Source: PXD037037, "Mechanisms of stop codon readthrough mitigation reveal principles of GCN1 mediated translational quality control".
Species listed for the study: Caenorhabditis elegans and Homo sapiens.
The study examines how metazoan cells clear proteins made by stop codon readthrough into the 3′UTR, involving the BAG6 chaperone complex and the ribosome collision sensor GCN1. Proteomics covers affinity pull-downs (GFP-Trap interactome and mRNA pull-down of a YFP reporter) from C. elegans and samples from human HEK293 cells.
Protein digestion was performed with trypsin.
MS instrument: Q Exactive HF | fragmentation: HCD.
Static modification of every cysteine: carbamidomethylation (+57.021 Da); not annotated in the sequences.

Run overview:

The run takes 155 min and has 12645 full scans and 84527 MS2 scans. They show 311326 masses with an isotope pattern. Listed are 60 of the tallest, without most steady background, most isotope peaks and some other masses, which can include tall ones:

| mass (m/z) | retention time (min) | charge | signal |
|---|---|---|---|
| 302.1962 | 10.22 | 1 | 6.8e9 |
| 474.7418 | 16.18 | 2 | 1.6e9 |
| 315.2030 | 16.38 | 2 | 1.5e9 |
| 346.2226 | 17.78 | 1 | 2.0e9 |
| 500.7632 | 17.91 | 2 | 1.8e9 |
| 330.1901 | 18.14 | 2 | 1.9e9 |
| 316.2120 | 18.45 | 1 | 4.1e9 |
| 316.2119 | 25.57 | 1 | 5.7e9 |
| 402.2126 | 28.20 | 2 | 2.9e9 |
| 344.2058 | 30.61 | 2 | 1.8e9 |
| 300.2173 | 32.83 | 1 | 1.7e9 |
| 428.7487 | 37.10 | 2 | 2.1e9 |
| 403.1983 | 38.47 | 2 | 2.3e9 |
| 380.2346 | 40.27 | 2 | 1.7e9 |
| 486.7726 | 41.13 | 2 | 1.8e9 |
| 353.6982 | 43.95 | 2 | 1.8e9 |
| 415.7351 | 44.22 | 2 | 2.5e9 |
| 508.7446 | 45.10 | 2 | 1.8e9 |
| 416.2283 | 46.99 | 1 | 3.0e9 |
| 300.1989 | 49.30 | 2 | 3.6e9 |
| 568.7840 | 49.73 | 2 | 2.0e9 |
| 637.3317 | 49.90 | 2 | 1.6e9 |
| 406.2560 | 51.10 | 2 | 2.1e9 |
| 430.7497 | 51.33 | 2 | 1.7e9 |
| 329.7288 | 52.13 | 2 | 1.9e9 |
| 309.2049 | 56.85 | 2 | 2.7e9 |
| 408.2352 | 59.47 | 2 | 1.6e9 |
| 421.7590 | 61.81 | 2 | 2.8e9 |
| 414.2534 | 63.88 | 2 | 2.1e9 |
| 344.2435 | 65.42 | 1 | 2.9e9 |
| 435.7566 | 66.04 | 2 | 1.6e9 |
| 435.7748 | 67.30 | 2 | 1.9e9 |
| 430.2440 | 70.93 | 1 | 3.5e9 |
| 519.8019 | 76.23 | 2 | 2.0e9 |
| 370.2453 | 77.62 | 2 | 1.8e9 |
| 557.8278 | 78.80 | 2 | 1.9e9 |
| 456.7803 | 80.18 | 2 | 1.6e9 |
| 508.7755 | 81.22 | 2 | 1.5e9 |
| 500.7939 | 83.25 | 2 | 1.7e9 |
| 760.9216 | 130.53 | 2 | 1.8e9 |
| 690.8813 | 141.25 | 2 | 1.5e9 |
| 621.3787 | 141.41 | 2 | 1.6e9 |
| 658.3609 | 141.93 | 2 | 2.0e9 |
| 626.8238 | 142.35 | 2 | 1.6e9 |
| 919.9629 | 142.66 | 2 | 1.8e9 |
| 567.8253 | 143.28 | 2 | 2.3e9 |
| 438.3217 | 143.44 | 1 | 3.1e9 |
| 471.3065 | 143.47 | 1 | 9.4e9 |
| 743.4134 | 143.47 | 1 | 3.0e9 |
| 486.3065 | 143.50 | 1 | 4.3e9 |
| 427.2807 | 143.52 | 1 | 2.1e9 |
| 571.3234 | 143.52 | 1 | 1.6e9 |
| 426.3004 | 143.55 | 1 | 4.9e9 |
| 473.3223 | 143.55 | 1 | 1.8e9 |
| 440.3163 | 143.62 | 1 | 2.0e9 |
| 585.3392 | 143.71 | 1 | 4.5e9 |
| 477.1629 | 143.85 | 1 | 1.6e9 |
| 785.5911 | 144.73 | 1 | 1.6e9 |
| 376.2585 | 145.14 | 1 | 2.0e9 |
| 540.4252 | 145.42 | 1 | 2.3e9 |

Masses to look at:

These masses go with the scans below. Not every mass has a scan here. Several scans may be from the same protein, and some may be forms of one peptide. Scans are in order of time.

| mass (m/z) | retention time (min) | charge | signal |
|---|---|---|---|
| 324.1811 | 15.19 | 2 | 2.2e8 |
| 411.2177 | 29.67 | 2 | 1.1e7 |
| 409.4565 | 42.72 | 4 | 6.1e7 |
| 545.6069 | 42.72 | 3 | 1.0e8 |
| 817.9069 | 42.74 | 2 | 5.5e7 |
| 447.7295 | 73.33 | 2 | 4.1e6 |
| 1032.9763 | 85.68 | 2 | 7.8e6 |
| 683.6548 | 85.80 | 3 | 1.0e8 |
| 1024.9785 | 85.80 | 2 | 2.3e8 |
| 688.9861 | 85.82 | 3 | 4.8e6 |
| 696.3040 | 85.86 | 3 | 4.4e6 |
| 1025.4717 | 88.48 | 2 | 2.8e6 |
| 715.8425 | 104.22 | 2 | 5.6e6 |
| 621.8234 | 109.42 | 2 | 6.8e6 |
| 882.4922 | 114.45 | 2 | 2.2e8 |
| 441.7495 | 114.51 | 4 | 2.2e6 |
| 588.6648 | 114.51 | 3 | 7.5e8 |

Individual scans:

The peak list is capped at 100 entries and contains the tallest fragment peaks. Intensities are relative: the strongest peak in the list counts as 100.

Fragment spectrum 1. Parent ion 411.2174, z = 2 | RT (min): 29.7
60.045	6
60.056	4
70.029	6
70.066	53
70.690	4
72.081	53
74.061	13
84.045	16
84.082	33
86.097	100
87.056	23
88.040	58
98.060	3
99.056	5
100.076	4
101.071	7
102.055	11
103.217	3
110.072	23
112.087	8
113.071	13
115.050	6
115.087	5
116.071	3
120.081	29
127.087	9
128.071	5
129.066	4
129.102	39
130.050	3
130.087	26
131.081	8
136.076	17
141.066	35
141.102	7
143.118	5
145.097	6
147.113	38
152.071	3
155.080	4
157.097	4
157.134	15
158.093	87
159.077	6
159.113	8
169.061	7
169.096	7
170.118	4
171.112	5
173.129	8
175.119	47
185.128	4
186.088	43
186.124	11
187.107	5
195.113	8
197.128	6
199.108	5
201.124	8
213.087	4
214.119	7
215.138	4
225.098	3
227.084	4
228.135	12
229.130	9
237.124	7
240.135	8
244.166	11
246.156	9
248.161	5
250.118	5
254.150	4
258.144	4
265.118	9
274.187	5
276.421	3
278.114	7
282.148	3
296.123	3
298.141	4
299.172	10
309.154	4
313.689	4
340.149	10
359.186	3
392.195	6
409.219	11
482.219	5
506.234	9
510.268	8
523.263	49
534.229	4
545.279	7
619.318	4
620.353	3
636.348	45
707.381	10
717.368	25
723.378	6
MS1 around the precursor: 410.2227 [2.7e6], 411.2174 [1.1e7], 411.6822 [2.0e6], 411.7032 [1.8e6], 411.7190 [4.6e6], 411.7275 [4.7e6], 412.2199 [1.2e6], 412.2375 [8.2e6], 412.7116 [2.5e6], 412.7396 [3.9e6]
Assignments:
86.097  imm. L/I
87.056  a1
112.087  imm. R-NH3
136.076  imm. Y
158.093  a2
169.061  b2-NH3
175.119  y1
186.088  b2
229.130  y2-NH3
246.156  y2
282.148  b3-NH3
299.172  b3
392.195  y3-NH3
409.219  y3
506.234  y4-NH3
523.263  y4
619.318  y5-NH3
636.348  y5
707.381  y6
Peptide matches: {"NALNYAR": "99%"}
Source protein: Delta(3,5)-Delta(2,4)-dienoyl-CoA isomerase, mitochondrial (CELE_F58A6.1, Q20959)

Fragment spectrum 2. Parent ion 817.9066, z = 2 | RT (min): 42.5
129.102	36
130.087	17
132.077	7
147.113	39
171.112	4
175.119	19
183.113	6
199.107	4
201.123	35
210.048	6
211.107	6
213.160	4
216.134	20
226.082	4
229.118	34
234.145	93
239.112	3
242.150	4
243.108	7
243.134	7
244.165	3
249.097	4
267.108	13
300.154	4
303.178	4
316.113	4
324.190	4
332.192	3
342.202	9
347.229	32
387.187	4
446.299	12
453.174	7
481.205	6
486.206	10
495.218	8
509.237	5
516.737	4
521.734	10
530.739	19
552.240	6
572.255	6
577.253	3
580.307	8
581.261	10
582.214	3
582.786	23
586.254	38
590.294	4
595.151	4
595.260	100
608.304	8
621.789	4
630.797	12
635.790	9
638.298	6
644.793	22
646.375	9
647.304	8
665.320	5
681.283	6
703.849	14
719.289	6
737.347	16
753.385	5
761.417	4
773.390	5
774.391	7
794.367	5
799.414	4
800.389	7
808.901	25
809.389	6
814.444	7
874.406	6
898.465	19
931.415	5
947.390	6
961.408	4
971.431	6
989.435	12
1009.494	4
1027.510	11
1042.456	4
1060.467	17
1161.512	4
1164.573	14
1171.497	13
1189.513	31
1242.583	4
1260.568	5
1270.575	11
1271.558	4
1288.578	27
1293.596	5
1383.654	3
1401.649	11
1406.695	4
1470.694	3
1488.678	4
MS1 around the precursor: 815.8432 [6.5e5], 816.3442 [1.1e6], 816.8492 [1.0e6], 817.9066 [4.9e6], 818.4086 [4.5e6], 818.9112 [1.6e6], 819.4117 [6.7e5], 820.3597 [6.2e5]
Assignments:
129.102  y1-H2O
130.087  y1-NH3
147.113  y1
201.123  a2
211.107  b2-H2O
213.160  int(VL)
216.134  y2-H2O
229.118  b2
234.145  y2
239.112  int(EH-CO)
243.134  int(LE)
249.097  int(EH-H2O)
267.108  int(EH)
300.154  int(AEV)
316.113  int(DAE)
324.190  b3-H2O
342.202  b3
347.229  y3
446.299  y4
453.174  int(EHDA)
495.218  b8 2+
509.237  int(LEHE)
521.734  b9-H2O 2+
530.739  b9 2+
580.307  a5
582.786  y10 2+
586.254  b10-H2O 2+
590.294  b5-H2O
595.260  b10 2+
608.304  b5
635.790  b11-H2O 2+
638.298  y11-H2O 2+
644.793  b11 2+
646.375  y6
647.304  y11 2+
703.849  y12 2+
737.347  b6
753.385  y13 2+
808.901  precursor-H2O 2+
809.389  precursor-NH3 2+
874.406  b7
898.465  y8
971.431  b8-H2O
989.435  b8
1009.494  y9-H2O
1027.510  y9
1042.456  b9-H2O
1060.467  b9
1161.512  a10
1164.573  y10
1171.497  b10-H2O
1189.513  b10
1270.575  b11-H2O
1288.578  b11
1293.596  y11
1383.654  b12-H2O
1401.649  b12
1406.695  y12
1470.694  b13-H2O
1488.678  b13
Peptide matches: {"EVLEHEHDAEVISK": "99%"}
Source protein: Probable mitochondrial pyruvate carrier 1 (mpc-1, Q21828)

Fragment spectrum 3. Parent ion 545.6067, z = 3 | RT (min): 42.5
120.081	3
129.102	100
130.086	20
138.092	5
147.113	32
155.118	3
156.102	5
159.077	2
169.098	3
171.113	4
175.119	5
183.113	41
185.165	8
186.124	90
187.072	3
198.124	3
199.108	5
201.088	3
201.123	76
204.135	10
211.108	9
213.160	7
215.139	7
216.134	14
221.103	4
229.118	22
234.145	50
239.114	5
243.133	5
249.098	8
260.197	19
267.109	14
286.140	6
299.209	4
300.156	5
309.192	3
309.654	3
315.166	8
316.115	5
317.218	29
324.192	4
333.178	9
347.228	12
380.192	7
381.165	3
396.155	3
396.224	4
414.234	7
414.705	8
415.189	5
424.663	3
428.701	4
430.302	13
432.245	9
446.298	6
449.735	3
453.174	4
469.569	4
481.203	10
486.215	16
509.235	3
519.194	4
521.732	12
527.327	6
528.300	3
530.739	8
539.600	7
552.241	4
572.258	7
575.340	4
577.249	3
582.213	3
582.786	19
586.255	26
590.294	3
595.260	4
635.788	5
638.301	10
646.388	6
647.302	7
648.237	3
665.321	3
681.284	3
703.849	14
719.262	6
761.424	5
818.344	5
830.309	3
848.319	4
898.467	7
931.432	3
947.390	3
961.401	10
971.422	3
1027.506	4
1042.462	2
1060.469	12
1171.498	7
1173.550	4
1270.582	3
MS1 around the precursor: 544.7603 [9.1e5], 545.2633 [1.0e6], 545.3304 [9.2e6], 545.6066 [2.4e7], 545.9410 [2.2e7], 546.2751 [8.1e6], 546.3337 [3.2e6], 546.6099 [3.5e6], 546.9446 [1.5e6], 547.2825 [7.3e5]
Same neutral mass as scan 2, at another charge and at about the same time. The peaks in common include scan 2's y2, y3, y4, y8, y9, y10 2+, y11 2+ and y12 2+.
Assignments:
129.102  y1-H2O
130.086  y1-NH3
147.113  y1
159.077  int(DA-CO)
185.165  int(VL-CO)
187.072  int(DA)
201.088  int(AE)
201.123  a2
211.108  b2-H2O
213.160  int(VL)
215.139  y4-NH3 2+
216.134  y2-H2O
229.118  b2
234.145  y2
239.114  int(EH-CO)
243.133  int(LE)
249.098  int(EH-H2O)
267.109  int(EH)
300.156  int(AEV)
316.115  int(DAE)
324.192  b3-H2O
347.228  y3
380.192  int(LEH)
428.701  b7-H2O 2+
446.298  y4
449.735  y8 2+
453.174  int(EHDA)
469.569  y12 3+
486.215  b8-H2O 2+
509.235  int(LEHE)
519.194  int(HEHD)
521.732  b9-H2O 2+
530.739  b9 2+
539.600  precursor-H2O 3+
575.340  y5
582.786  y10 2+
586.255  b10-H2O 2+
590.294  b5-H2O
595.260  b10 2+
635.788  b11-H2O 2+
638.301  y11-H2O 2+
647.302  y11 2+
703.849  y12 2+
898.467  y8
971.422  b8-H2O
1027.506  y9
1042.462  b9-H2O
1060.469  b9
1171.498  b10-H2O
Peptide matches: {"EVLEHEHDAEVISK": "99%"}
Source protein: Probable mitochondrial pyruvate carrier 1 (mpc-1, Q21828)

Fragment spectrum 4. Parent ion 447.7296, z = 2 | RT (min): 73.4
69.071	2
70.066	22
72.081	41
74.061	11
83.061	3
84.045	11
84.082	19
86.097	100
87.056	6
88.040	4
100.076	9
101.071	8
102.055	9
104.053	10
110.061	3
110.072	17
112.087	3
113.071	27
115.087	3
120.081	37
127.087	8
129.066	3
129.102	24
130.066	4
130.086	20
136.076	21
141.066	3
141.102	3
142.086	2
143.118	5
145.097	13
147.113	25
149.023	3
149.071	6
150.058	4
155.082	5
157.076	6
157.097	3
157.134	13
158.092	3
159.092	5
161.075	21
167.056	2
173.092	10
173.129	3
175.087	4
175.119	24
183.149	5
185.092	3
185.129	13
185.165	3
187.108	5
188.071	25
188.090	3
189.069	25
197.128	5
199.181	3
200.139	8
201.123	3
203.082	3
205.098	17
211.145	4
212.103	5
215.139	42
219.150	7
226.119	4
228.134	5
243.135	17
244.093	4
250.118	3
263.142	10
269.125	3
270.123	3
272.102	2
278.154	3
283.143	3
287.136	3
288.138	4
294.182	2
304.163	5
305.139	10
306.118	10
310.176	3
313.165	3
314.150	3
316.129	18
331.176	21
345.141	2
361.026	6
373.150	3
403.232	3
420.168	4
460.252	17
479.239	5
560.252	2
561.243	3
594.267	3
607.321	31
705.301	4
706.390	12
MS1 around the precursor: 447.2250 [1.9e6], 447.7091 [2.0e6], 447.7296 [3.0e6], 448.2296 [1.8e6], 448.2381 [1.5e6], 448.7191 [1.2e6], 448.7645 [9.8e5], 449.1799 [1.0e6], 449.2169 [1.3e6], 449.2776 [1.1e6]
Assignments:
72.081  imm. V
84.045  imm. E-H2O
102.055  imm. E
104.053  imm. M
112.087  imm. R-NH3
120.081  imm. F
158.092  y1-NH3
161.075  a2
175.119  y1
189.069  b2
287.136  y2-NH3
288.138  b3
304.163  y2
403.232  y3
460.252  y4
607.321  y5
706.390  y6
Peptide matches: {"GMVFGVER": "99%"}
Source protein: Methyltransferase domain-containing protein (CELE_H20J04.9, Q4W5T6)

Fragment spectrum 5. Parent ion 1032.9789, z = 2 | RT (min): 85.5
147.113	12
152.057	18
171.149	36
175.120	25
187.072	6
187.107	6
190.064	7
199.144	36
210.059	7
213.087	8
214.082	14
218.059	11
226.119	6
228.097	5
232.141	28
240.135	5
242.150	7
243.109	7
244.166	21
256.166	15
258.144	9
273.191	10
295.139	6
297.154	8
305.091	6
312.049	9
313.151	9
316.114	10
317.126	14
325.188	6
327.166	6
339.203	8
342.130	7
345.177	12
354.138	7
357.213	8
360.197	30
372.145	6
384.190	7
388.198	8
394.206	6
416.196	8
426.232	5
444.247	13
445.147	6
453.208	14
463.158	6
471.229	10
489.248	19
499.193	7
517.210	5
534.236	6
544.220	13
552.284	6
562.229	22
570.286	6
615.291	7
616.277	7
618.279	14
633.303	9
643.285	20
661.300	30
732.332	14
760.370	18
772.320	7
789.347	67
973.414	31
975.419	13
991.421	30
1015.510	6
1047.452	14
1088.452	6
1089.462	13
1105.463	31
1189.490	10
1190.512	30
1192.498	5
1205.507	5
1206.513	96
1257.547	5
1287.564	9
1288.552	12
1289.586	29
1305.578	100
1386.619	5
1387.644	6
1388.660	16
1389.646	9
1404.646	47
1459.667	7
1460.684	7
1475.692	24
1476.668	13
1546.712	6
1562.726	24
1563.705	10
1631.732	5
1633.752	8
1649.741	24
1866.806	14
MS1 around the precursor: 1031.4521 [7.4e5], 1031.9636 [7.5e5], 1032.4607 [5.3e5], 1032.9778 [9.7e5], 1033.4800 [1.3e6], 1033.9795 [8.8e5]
Assignments:
171.149  a2
175.120  y1
190.064  int(GC-CO)
199.144  b2
218.059  int(GC)
232.141  y2
240.135  int(SAV-H2O)
256.166  b3
258.144  int(SAV)
305.091  int(GCS)
317.126  int(NW(ox))
345.177  int(SSAV)
357.213  int(SAVV)
360.197  y3
416.196  b4
471.229  y4-H2O
489.248  y4
618.279  y5
633.303  a7
643.285  b7-H2O
661.300  b7
732.332  y6
760.370  b8
772.320  y7-NH3
789.347  y7
973.414  y8-H2O
991.421  y8
1088.452  y9-NH3
1105.463  y9
1189.490  y10-NH3
1206.513  y10
1287.564  y11-H2O
1288.552  y11-NH3
1305.578  y11
1386.619  y12-H2O
1404.646  y12
1475.692  y13
1562.726  y14
1631.732  y15-H2O
1649.741  y15
1866.806  y17
Peptide matches: {"VVGCSSAVVTNW(ox)GNEEQGR": "75%"}
Source protein: Small ribosomal subunit protein eS12 (rps-12, P49196), if the peptide is right

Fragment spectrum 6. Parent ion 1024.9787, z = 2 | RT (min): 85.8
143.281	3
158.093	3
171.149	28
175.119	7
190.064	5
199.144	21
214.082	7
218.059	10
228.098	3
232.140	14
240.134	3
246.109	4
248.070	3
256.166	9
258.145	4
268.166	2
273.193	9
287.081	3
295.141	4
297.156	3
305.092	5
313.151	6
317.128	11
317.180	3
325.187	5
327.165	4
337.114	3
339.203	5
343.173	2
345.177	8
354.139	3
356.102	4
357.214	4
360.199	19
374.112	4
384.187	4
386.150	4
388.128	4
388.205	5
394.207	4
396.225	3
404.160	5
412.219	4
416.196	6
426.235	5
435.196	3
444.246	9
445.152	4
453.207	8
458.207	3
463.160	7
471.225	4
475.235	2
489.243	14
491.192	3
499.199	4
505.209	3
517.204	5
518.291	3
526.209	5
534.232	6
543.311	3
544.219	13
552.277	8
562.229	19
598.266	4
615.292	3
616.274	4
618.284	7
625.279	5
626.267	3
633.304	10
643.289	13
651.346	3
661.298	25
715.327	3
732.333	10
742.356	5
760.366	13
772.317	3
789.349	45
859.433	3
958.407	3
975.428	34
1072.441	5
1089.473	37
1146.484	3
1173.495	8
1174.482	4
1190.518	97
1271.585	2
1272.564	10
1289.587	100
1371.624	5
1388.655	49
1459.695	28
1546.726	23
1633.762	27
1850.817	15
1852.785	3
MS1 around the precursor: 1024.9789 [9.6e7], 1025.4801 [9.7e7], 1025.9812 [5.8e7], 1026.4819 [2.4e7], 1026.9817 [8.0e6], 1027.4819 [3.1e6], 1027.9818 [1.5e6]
Assignments:
158.093  y1-NH3
171.149  a2
175.119  y1
190.064  int(GC-CO)
199.144  b2
218.059  int(GC)
228.098  int(SSA-H2O)
232.140  y2
240.134  int(SAV-H2O)
246.109  int(SSA)
248.070  int(CS)
256.166  b3
258.145  int(SAV)
287.081  int(GCS-H2O)
305.092  int(GCS)
317.128  int(VGC)
343.173  y3-NH3
345.177  int(SSAV)
357.214  int(SAVV)
360.199  y3
388.205  a4
404.160  int(VGCS)
416.196  b4
489.243  y4
618.284  y5
633.304  a7
643.289  b7-H2O
661.298  b7
732.333  y6
742.356  b8-H2O
760.366  b8
772.317  y7-NH3
789.349  y7
859.433  b9
958.407  y8-NH3
975.428  y8
1072.441  y9-NH3
1089.473  y9
1173.495  y10-NH3
1190.518  y10
1271.585  y11-H2O
1272.564  y11-NH3
1289.587  y11
1371.624  y12-NH3
1388.655  y12
1459.695  y13
1546.726  y14
1633.762  y15
1850.817  y17
Peptide matches: {"VVGCSSAVVTNWGNEEQGR": "99%"}
Source protein: Small ribosomal subunit protein eS12 (rps-12, P49196)

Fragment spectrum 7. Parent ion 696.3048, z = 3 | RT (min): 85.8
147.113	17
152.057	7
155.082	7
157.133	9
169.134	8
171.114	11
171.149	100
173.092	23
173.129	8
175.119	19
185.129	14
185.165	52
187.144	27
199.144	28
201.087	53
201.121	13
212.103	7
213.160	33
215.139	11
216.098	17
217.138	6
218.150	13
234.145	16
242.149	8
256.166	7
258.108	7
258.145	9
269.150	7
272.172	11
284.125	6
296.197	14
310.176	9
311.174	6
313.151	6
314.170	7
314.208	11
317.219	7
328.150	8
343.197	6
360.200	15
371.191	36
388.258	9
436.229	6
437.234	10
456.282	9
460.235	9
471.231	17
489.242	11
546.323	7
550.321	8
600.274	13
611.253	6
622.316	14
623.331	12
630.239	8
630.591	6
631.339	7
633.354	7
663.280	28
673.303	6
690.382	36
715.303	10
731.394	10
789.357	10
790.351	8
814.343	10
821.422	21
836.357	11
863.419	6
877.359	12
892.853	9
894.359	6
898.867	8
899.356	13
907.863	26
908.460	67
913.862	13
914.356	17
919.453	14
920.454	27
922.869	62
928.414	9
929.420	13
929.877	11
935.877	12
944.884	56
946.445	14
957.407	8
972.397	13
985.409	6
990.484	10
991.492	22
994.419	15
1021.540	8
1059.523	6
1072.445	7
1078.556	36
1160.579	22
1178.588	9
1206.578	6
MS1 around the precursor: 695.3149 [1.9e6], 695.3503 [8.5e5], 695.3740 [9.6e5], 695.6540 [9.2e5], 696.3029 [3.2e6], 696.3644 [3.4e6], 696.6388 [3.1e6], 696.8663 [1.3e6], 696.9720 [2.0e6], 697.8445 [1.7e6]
Assignments:
171.149  a2
175.119  y1
199.144  b2
256.166  b3
258.145  int(SAV)
360.200  y3
471.231  y4-H2O
489.242  y4
611.253  y16 3+
663.280  y18 3+
836.357  y15 2+
907.863  y16-NH3 2+
935.877  y17-H2O 2+
944.884  y17 2+
985.409  y18-H2O 2+
994.419  y18 2+
Peptide matches: {"VVGCSSAVVTNWGNEEQGR, carrying a calcium ion in place of two protons (+37.947 Da) at an undetermined site": "40%"}
Source protein: Small ribosomal subunit protein eS12 (rps-12, P49196), if the peptide is right

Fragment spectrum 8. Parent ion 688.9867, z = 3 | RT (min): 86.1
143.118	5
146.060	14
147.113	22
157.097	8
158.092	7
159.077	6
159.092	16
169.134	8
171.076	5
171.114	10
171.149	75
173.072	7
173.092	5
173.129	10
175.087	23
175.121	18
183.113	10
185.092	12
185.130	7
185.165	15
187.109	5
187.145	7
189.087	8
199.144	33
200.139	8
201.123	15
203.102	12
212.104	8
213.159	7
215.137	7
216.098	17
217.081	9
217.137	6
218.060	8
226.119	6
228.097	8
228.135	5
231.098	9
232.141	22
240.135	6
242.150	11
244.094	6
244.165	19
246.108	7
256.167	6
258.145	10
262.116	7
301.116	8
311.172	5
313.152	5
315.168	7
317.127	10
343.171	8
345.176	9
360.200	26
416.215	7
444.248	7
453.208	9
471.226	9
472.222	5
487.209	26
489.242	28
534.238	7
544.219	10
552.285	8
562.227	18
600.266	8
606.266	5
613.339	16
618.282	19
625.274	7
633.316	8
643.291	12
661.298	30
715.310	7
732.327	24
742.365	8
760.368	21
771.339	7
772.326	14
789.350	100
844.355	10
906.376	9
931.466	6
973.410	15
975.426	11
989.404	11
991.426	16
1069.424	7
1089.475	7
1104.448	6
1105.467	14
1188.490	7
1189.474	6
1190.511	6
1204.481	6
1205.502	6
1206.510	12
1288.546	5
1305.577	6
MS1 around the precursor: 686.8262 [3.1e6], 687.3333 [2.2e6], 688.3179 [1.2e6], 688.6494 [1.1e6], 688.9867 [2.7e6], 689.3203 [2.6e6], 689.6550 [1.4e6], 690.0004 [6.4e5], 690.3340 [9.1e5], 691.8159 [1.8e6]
Compared with scan 6, the neutral mass is about 16.00 Da heavier. Shared peaks include scan 6's b8, y1, y2, y3, y4, y5, y6 and y7. Shifted by that mass: scan 6's y8 to 991.426, y9 to 1105.467, y10 to 1206.510, y11 to 1305.577.
Assignments:
143.118  int(AV-CO)
157.097  int(VG)
158.092  y1-NH3
159.077  int(SA)
159.092  imm. W
171.114  int(AV)
171.149  a2
173.129  int(VT-CO)
175.121  y1
183.113  int(VT-H2O)
199.144  b2
201.123  int(VT)
216.098  int(TN)
218.060  int(GC)
228.097  int(SSA-H2O)
232.141  y2
240.135  int(SAV-H2O)
244.094  int(NE)
246.108  int(SSA)
256.167  b3
258.145  int(SAV)
301.116  int(GNE)
315.168  int(VTN)
317.127  int(NW(ox))
343.171  y3-NH3
345.176  int(SSAV)
360.200  y3
487.209  y8-H2O 2+
489.242  y4
618.282  y5
643.291  b7-H2O
661.298  b7
732.327  y6
760.368  b8
771.339  y7-H2O
772.326  y7-NH3
789.350  y7
973.410  y8-H2O
991.426  y8
1105.467  y9
1206.510  y10
1288.546  y11-NH3
1305.577  y11
Peptide matches: {"VVGCSSAVVTNW(ox)GNEEQGR": "75%"}
Source protein: Small ribosomal subunit protein eS12 (rps-12, P49196), if the peptide is right

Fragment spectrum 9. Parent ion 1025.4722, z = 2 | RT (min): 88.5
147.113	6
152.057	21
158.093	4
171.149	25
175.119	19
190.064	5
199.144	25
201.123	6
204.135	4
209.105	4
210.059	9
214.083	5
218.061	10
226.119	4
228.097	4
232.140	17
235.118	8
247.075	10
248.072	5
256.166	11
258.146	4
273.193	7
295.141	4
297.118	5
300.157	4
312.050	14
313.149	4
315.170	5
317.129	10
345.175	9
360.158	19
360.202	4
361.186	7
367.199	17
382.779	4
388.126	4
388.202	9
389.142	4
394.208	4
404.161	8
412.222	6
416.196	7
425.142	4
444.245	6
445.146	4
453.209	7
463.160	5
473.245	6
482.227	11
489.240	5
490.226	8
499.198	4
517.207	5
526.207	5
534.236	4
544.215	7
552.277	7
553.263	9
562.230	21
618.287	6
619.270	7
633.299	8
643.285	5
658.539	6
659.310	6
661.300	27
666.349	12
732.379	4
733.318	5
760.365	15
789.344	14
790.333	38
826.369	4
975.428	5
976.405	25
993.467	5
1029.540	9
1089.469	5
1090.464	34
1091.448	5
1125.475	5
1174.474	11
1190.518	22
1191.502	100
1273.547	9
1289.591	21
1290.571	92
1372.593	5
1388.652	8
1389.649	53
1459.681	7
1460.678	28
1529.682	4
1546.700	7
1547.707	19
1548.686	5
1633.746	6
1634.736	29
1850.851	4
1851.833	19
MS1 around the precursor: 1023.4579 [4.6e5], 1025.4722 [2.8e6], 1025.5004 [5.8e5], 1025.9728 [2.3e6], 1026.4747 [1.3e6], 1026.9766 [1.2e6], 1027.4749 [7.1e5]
Against scan 6, the neutral mass is about 0.99 Da heavier. Shared peaks include scan 6's b2, b3, b4, b7, b8, y1 and y2. Shifted by that mass: that scan's y3 to 361.186, y4 to 490.226, y5 to 619.270, y6 to 733.318, y7 to 790.333.
Assignments:
158.093  y1-NH3
171.149  a2
175.119  y1
190.064  int(GC-CO)
199.144  b2
201.123  int(VT)
218.061  int(GC)
232.140  y2
248.072  int(CS)
256.166  b3
258.146  int(SAV)
317.129  int(VGC)
345.175  int(SSAV)
361.186  y3
388.202  a4
404.161  int(VGCS)
416.196  b4
490.226  y4
619.270  y5
633.299  a7
643.285  b7-H2O
661.300  b7
733.318  y6
760.365  b8
790.333  y7
976.405  y8
1090.464  y9
1174.474  y10-NH3
1191.502  y10
1273.547  y11-NH3
1290.571  y11
1389.649  y12
1460.678  y13
1529.682  y14-H2O
1547.707  y14
1634.736  y15
Peptide matches: {"VVGCSSAVVTNWGNEEQ(deam)GR": "60%", "VVGCSSAVVTNWGN(deam)EEQGR": "35%"}
Source protein: Small ribosomal subunit protein eS12 (rps-12, P49196)

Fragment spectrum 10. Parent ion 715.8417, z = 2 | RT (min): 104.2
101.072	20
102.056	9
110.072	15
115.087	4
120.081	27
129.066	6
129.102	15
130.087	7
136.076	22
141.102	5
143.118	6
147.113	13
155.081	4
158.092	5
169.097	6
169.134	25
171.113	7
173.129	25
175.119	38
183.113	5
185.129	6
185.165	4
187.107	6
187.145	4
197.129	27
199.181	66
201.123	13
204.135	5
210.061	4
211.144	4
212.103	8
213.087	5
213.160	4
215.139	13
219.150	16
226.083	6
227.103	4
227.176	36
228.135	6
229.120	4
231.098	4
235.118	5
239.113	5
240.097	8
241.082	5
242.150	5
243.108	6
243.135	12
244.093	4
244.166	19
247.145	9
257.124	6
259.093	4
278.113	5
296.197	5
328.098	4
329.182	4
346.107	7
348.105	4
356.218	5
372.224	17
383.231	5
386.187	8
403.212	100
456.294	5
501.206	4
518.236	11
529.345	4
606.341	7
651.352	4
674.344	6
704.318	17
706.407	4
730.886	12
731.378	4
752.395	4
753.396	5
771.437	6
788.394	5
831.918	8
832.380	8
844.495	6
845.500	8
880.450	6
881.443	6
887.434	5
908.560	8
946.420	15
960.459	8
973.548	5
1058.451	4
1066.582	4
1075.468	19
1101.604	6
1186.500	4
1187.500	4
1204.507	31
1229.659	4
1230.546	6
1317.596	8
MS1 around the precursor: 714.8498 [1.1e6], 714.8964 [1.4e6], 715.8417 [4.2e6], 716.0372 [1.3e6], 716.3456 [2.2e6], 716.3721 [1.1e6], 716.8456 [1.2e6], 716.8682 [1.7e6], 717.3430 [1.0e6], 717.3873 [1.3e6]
Assignments:
101.072  imm. Q
102.056  imm. E
158.092  y1-NH3
175.119  y1
199.181  a2
227.176  b2
356.218  b3
386.187  y3-NH3
403.212  y3
518.236  y4
704.318  y5
832.380  y6
946.420  y7
1075.468  y8
1186.500  y9-H2O
1187.500  y9-H2O iso1
1204.507  y9
1317.596  y10
Peptide matches: {"ILEENQWDPMR": "99%"}
Source protein: Methyltransferase domain-containing protein (CELE_H20J04.9, Q4W5T6)

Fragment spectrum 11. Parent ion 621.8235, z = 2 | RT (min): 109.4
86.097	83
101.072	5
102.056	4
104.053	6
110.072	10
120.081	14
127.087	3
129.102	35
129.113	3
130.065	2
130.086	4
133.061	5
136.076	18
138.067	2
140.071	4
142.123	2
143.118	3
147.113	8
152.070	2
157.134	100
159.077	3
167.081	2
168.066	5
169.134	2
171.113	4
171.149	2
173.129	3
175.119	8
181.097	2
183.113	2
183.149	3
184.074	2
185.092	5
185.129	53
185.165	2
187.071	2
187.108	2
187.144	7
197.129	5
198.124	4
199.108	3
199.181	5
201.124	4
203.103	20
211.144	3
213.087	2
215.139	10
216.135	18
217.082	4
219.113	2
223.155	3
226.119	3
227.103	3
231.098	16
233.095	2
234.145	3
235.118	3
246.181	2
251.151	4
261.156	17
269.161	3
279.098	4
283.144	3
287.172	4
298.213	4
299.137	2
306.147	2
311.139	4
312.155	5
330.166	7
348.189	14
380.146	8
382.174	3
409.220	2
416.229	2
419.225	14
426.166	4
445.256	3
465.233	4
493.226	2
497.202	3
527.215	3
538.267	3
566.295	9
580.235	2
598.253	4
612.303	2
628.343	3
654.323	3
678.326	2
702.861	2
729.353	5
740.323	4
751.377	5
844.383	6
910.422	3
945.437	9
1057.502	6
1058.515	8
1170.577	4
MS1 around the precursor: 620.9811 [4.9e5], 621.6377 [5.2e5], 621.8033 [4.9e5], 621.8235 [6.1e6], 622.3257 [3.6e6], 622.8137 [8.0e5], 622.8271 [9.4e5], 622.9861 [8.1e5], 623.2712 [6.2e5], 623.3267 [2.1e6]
Assignments:
86.097  imm. L/I
120.081  imm. F
133.061  y1
136.076  imm. Y
157.134  a2
159.077  int(AS)
185.129  b2
187.144  int(LT-CO)
197.129  int(LT-H2O)
198.124  int(SK-H2O)
215.139  int(LT)
216.135  int(SK)
217.082  int(TD)
219.113  int(FA)
261.156  y2
269.161  int(ASK-H2O)
279.098  int(DY)
283.144  int(YF-CO)
287.172  int(ASK)
298.213  b3
306.147  int(FAS)
311.139  int(YF)
312.155  int(LTD-H2O)
330.166  int(LTD)
348.189  y3
380.146  int(TDY)
382.174  int(YFA)
419.225  y4
426.166  int(DYF)
493.226  int(LTDY)
497.202  int(DYFA)
527.215  int(TDYF)
566.295  y5
729.353  y6
844.383  y7
945.437  y8
1058.515  y9
Peptide matches: {"AILTDYFASKN": "99%"}
Source protein: Small ribosomal subunit protein eS12 (rps-12, P49196)

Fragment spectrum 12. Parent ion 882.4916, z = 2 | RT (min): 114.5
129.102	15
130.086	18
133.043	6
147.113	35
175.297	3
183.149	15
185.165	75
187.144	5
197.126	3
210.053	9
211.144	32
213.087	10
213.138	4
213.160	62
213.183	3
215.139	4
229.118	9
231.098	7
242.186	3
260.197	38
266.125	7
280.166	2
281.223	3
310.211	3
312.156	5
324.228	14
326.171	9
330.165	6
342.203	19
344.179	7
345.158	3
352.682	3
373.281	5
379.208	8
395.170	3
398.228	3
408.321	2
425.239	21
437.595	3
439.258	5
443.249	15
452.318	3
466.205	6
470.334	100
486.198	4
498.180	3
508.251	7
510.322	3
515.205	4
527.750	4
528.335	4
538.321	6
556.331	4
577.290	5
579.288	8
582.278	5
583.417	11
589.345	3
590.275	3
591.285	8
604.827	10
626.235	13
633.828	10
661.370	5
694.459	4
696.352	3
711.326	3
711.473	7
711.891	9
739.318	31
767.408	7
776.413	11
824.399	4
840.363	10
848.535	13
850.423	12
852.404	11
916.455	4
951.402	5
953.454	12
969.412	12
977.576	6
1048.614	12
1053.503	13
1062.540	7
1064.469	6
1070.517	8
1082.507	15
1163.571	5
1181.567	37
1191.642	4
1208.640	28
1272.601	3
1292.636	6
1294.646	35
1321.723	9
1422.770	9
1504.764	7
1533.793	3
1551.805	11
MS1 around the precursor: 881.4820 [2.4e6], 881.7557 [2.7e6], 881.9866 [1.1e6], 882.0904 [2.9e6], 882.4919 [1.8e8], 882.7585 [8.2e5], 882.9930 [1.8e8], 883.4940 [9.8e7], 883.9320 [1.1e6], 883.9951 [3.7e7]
Assignments:
129.102  y1-H2O
130.086  y1-NH3
133.043  imm. C(cam)
147.113  y1
183.149  int(IP-CO)
185.165  a2
187.144  int(TL-CO)
211.144  int(IP)
213.087  int(ET-H2O)
213.160  b2
215.139  int(TL)
229.118  int(VE)
231.098  int(ET)
242.186  y2-H2O
260.197  y2
266.125  int(HQ)
312.156  int(VET-H2O)
324.228  int(IPL)
326.171  int(ETL-H2O)
330.165  int(VET)
342.203  b3
344.179  int(ETL)
345.158  int(LCA)
373.281  y3
379.208  int(HQI)
395.170  int(EHQ)
425.239  b4-H2O
443.249  b4
466.205  int(AEHQ)
470.334  y4
498.180  int(CAEH)
508.251  int(EHQI)
538.321  b5-H2O
556.331  b5
582.278  b10-H2O 2+
583.417  y5
591.285  b10 2+
604.827  y10 2+
661.370  y11 2+
696.352  b12 2+
711.473  y6
711.891  y12 2+
767.408  y13-H2O 2+
776.413  y13 2+
848.535  y7
977.576  y8
1048.614  y9
1053.503  b9
1181.567  b10
1208.640  y10
1294.646  b11
1321.723  y11
1422.770  y12
Peptide matches: {"LVETLCAEHQIPLIK": "99%"}
Source protein: Small ribosomal subunit protein eS12 (rps-12, P49196)

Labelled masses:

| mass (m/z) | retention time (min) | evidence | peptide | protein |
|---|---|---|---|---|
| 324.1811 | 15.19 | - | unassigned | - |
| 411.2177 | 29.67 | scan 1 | NALNYAR | Delta(3,5)-Delta(2,4)-dienoyl-CoA isomerase, mitochondrial (Q20959) |
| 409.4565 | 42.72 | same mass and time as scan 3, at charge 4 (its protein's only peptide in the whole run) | EVLEHEHDAEVISK | mpc-1 (rests on one peptide) |
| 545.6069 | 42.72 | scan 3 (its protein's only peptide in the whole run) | EVLEHEHDAEVISK | mpc-1 (rests on one peptide) |
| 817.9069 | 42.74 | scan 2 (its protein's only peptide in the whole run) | EVLEHEHDAEVISK | mpc-1 (rests on one peptide) |
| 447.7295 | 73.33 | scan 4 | GMVFGVER | Methyltransferase domain-containing protein (Q4W5T6) |
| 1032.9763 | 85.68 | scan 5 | VVGCSSAVVTNW(ox)GNEEQGR (uncertain) | rps-12, if the peptide is right |
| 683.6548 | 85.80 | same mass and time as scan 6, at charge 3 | VVGCSSAVVTNWGNEEQGR | rps-12 |
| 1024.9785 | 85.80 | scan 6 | VVGCSSAVVTNWGNEEQGR | rps-12 |
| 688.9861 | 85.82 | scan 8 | VVGCSSAVVTNW(ox)GNEEQGR (uncertain) | rps-12, if the peptide is right |
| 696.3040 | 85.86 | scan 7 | VVGCSSAVVTNWGNEEQGR with a calcium ion in place of two protons (+37.947 Da) (unlocalised) (only a guess) | rps-12, if the peptide is right |
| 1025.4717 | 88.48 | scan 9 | VVGCSSAVVTNWGNEEQ(deam)GR (site uncertain) | rps-12 |
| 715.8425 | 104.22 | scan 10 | ILEENQWDPMR | Methyltransferase domain-containing protein (Q4W5T6) |
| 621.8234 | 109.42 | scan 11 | AILTDYFASKN | rps-12 |
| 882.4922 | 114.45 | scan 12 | LVETLCAEHQIPLIK | rps-12 |
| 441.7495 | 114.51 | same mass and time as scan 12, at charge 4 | LVETLCAEHQIPLIK | rps-12 |
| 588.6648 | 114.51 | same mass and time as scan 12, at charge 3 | LVETLCAEHQIPLIK | rps-12 |

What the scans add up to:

- Scans 4 and 10: 2 peptides of Methyltransferase domain-containing protein (CELE_H20J04.9, Q4W5T6). These scans cover residues 87-94 and 185-195 of its 268 residues.
- Scans 6, 9, 11 and 12: 3 peptides of Small ribosomal subunit protein eS12 (rps-12, P49196). These scans cover residues 72-86 and 111-140 of its 140 residues. Scans 5, 7 and 8 may belong here too.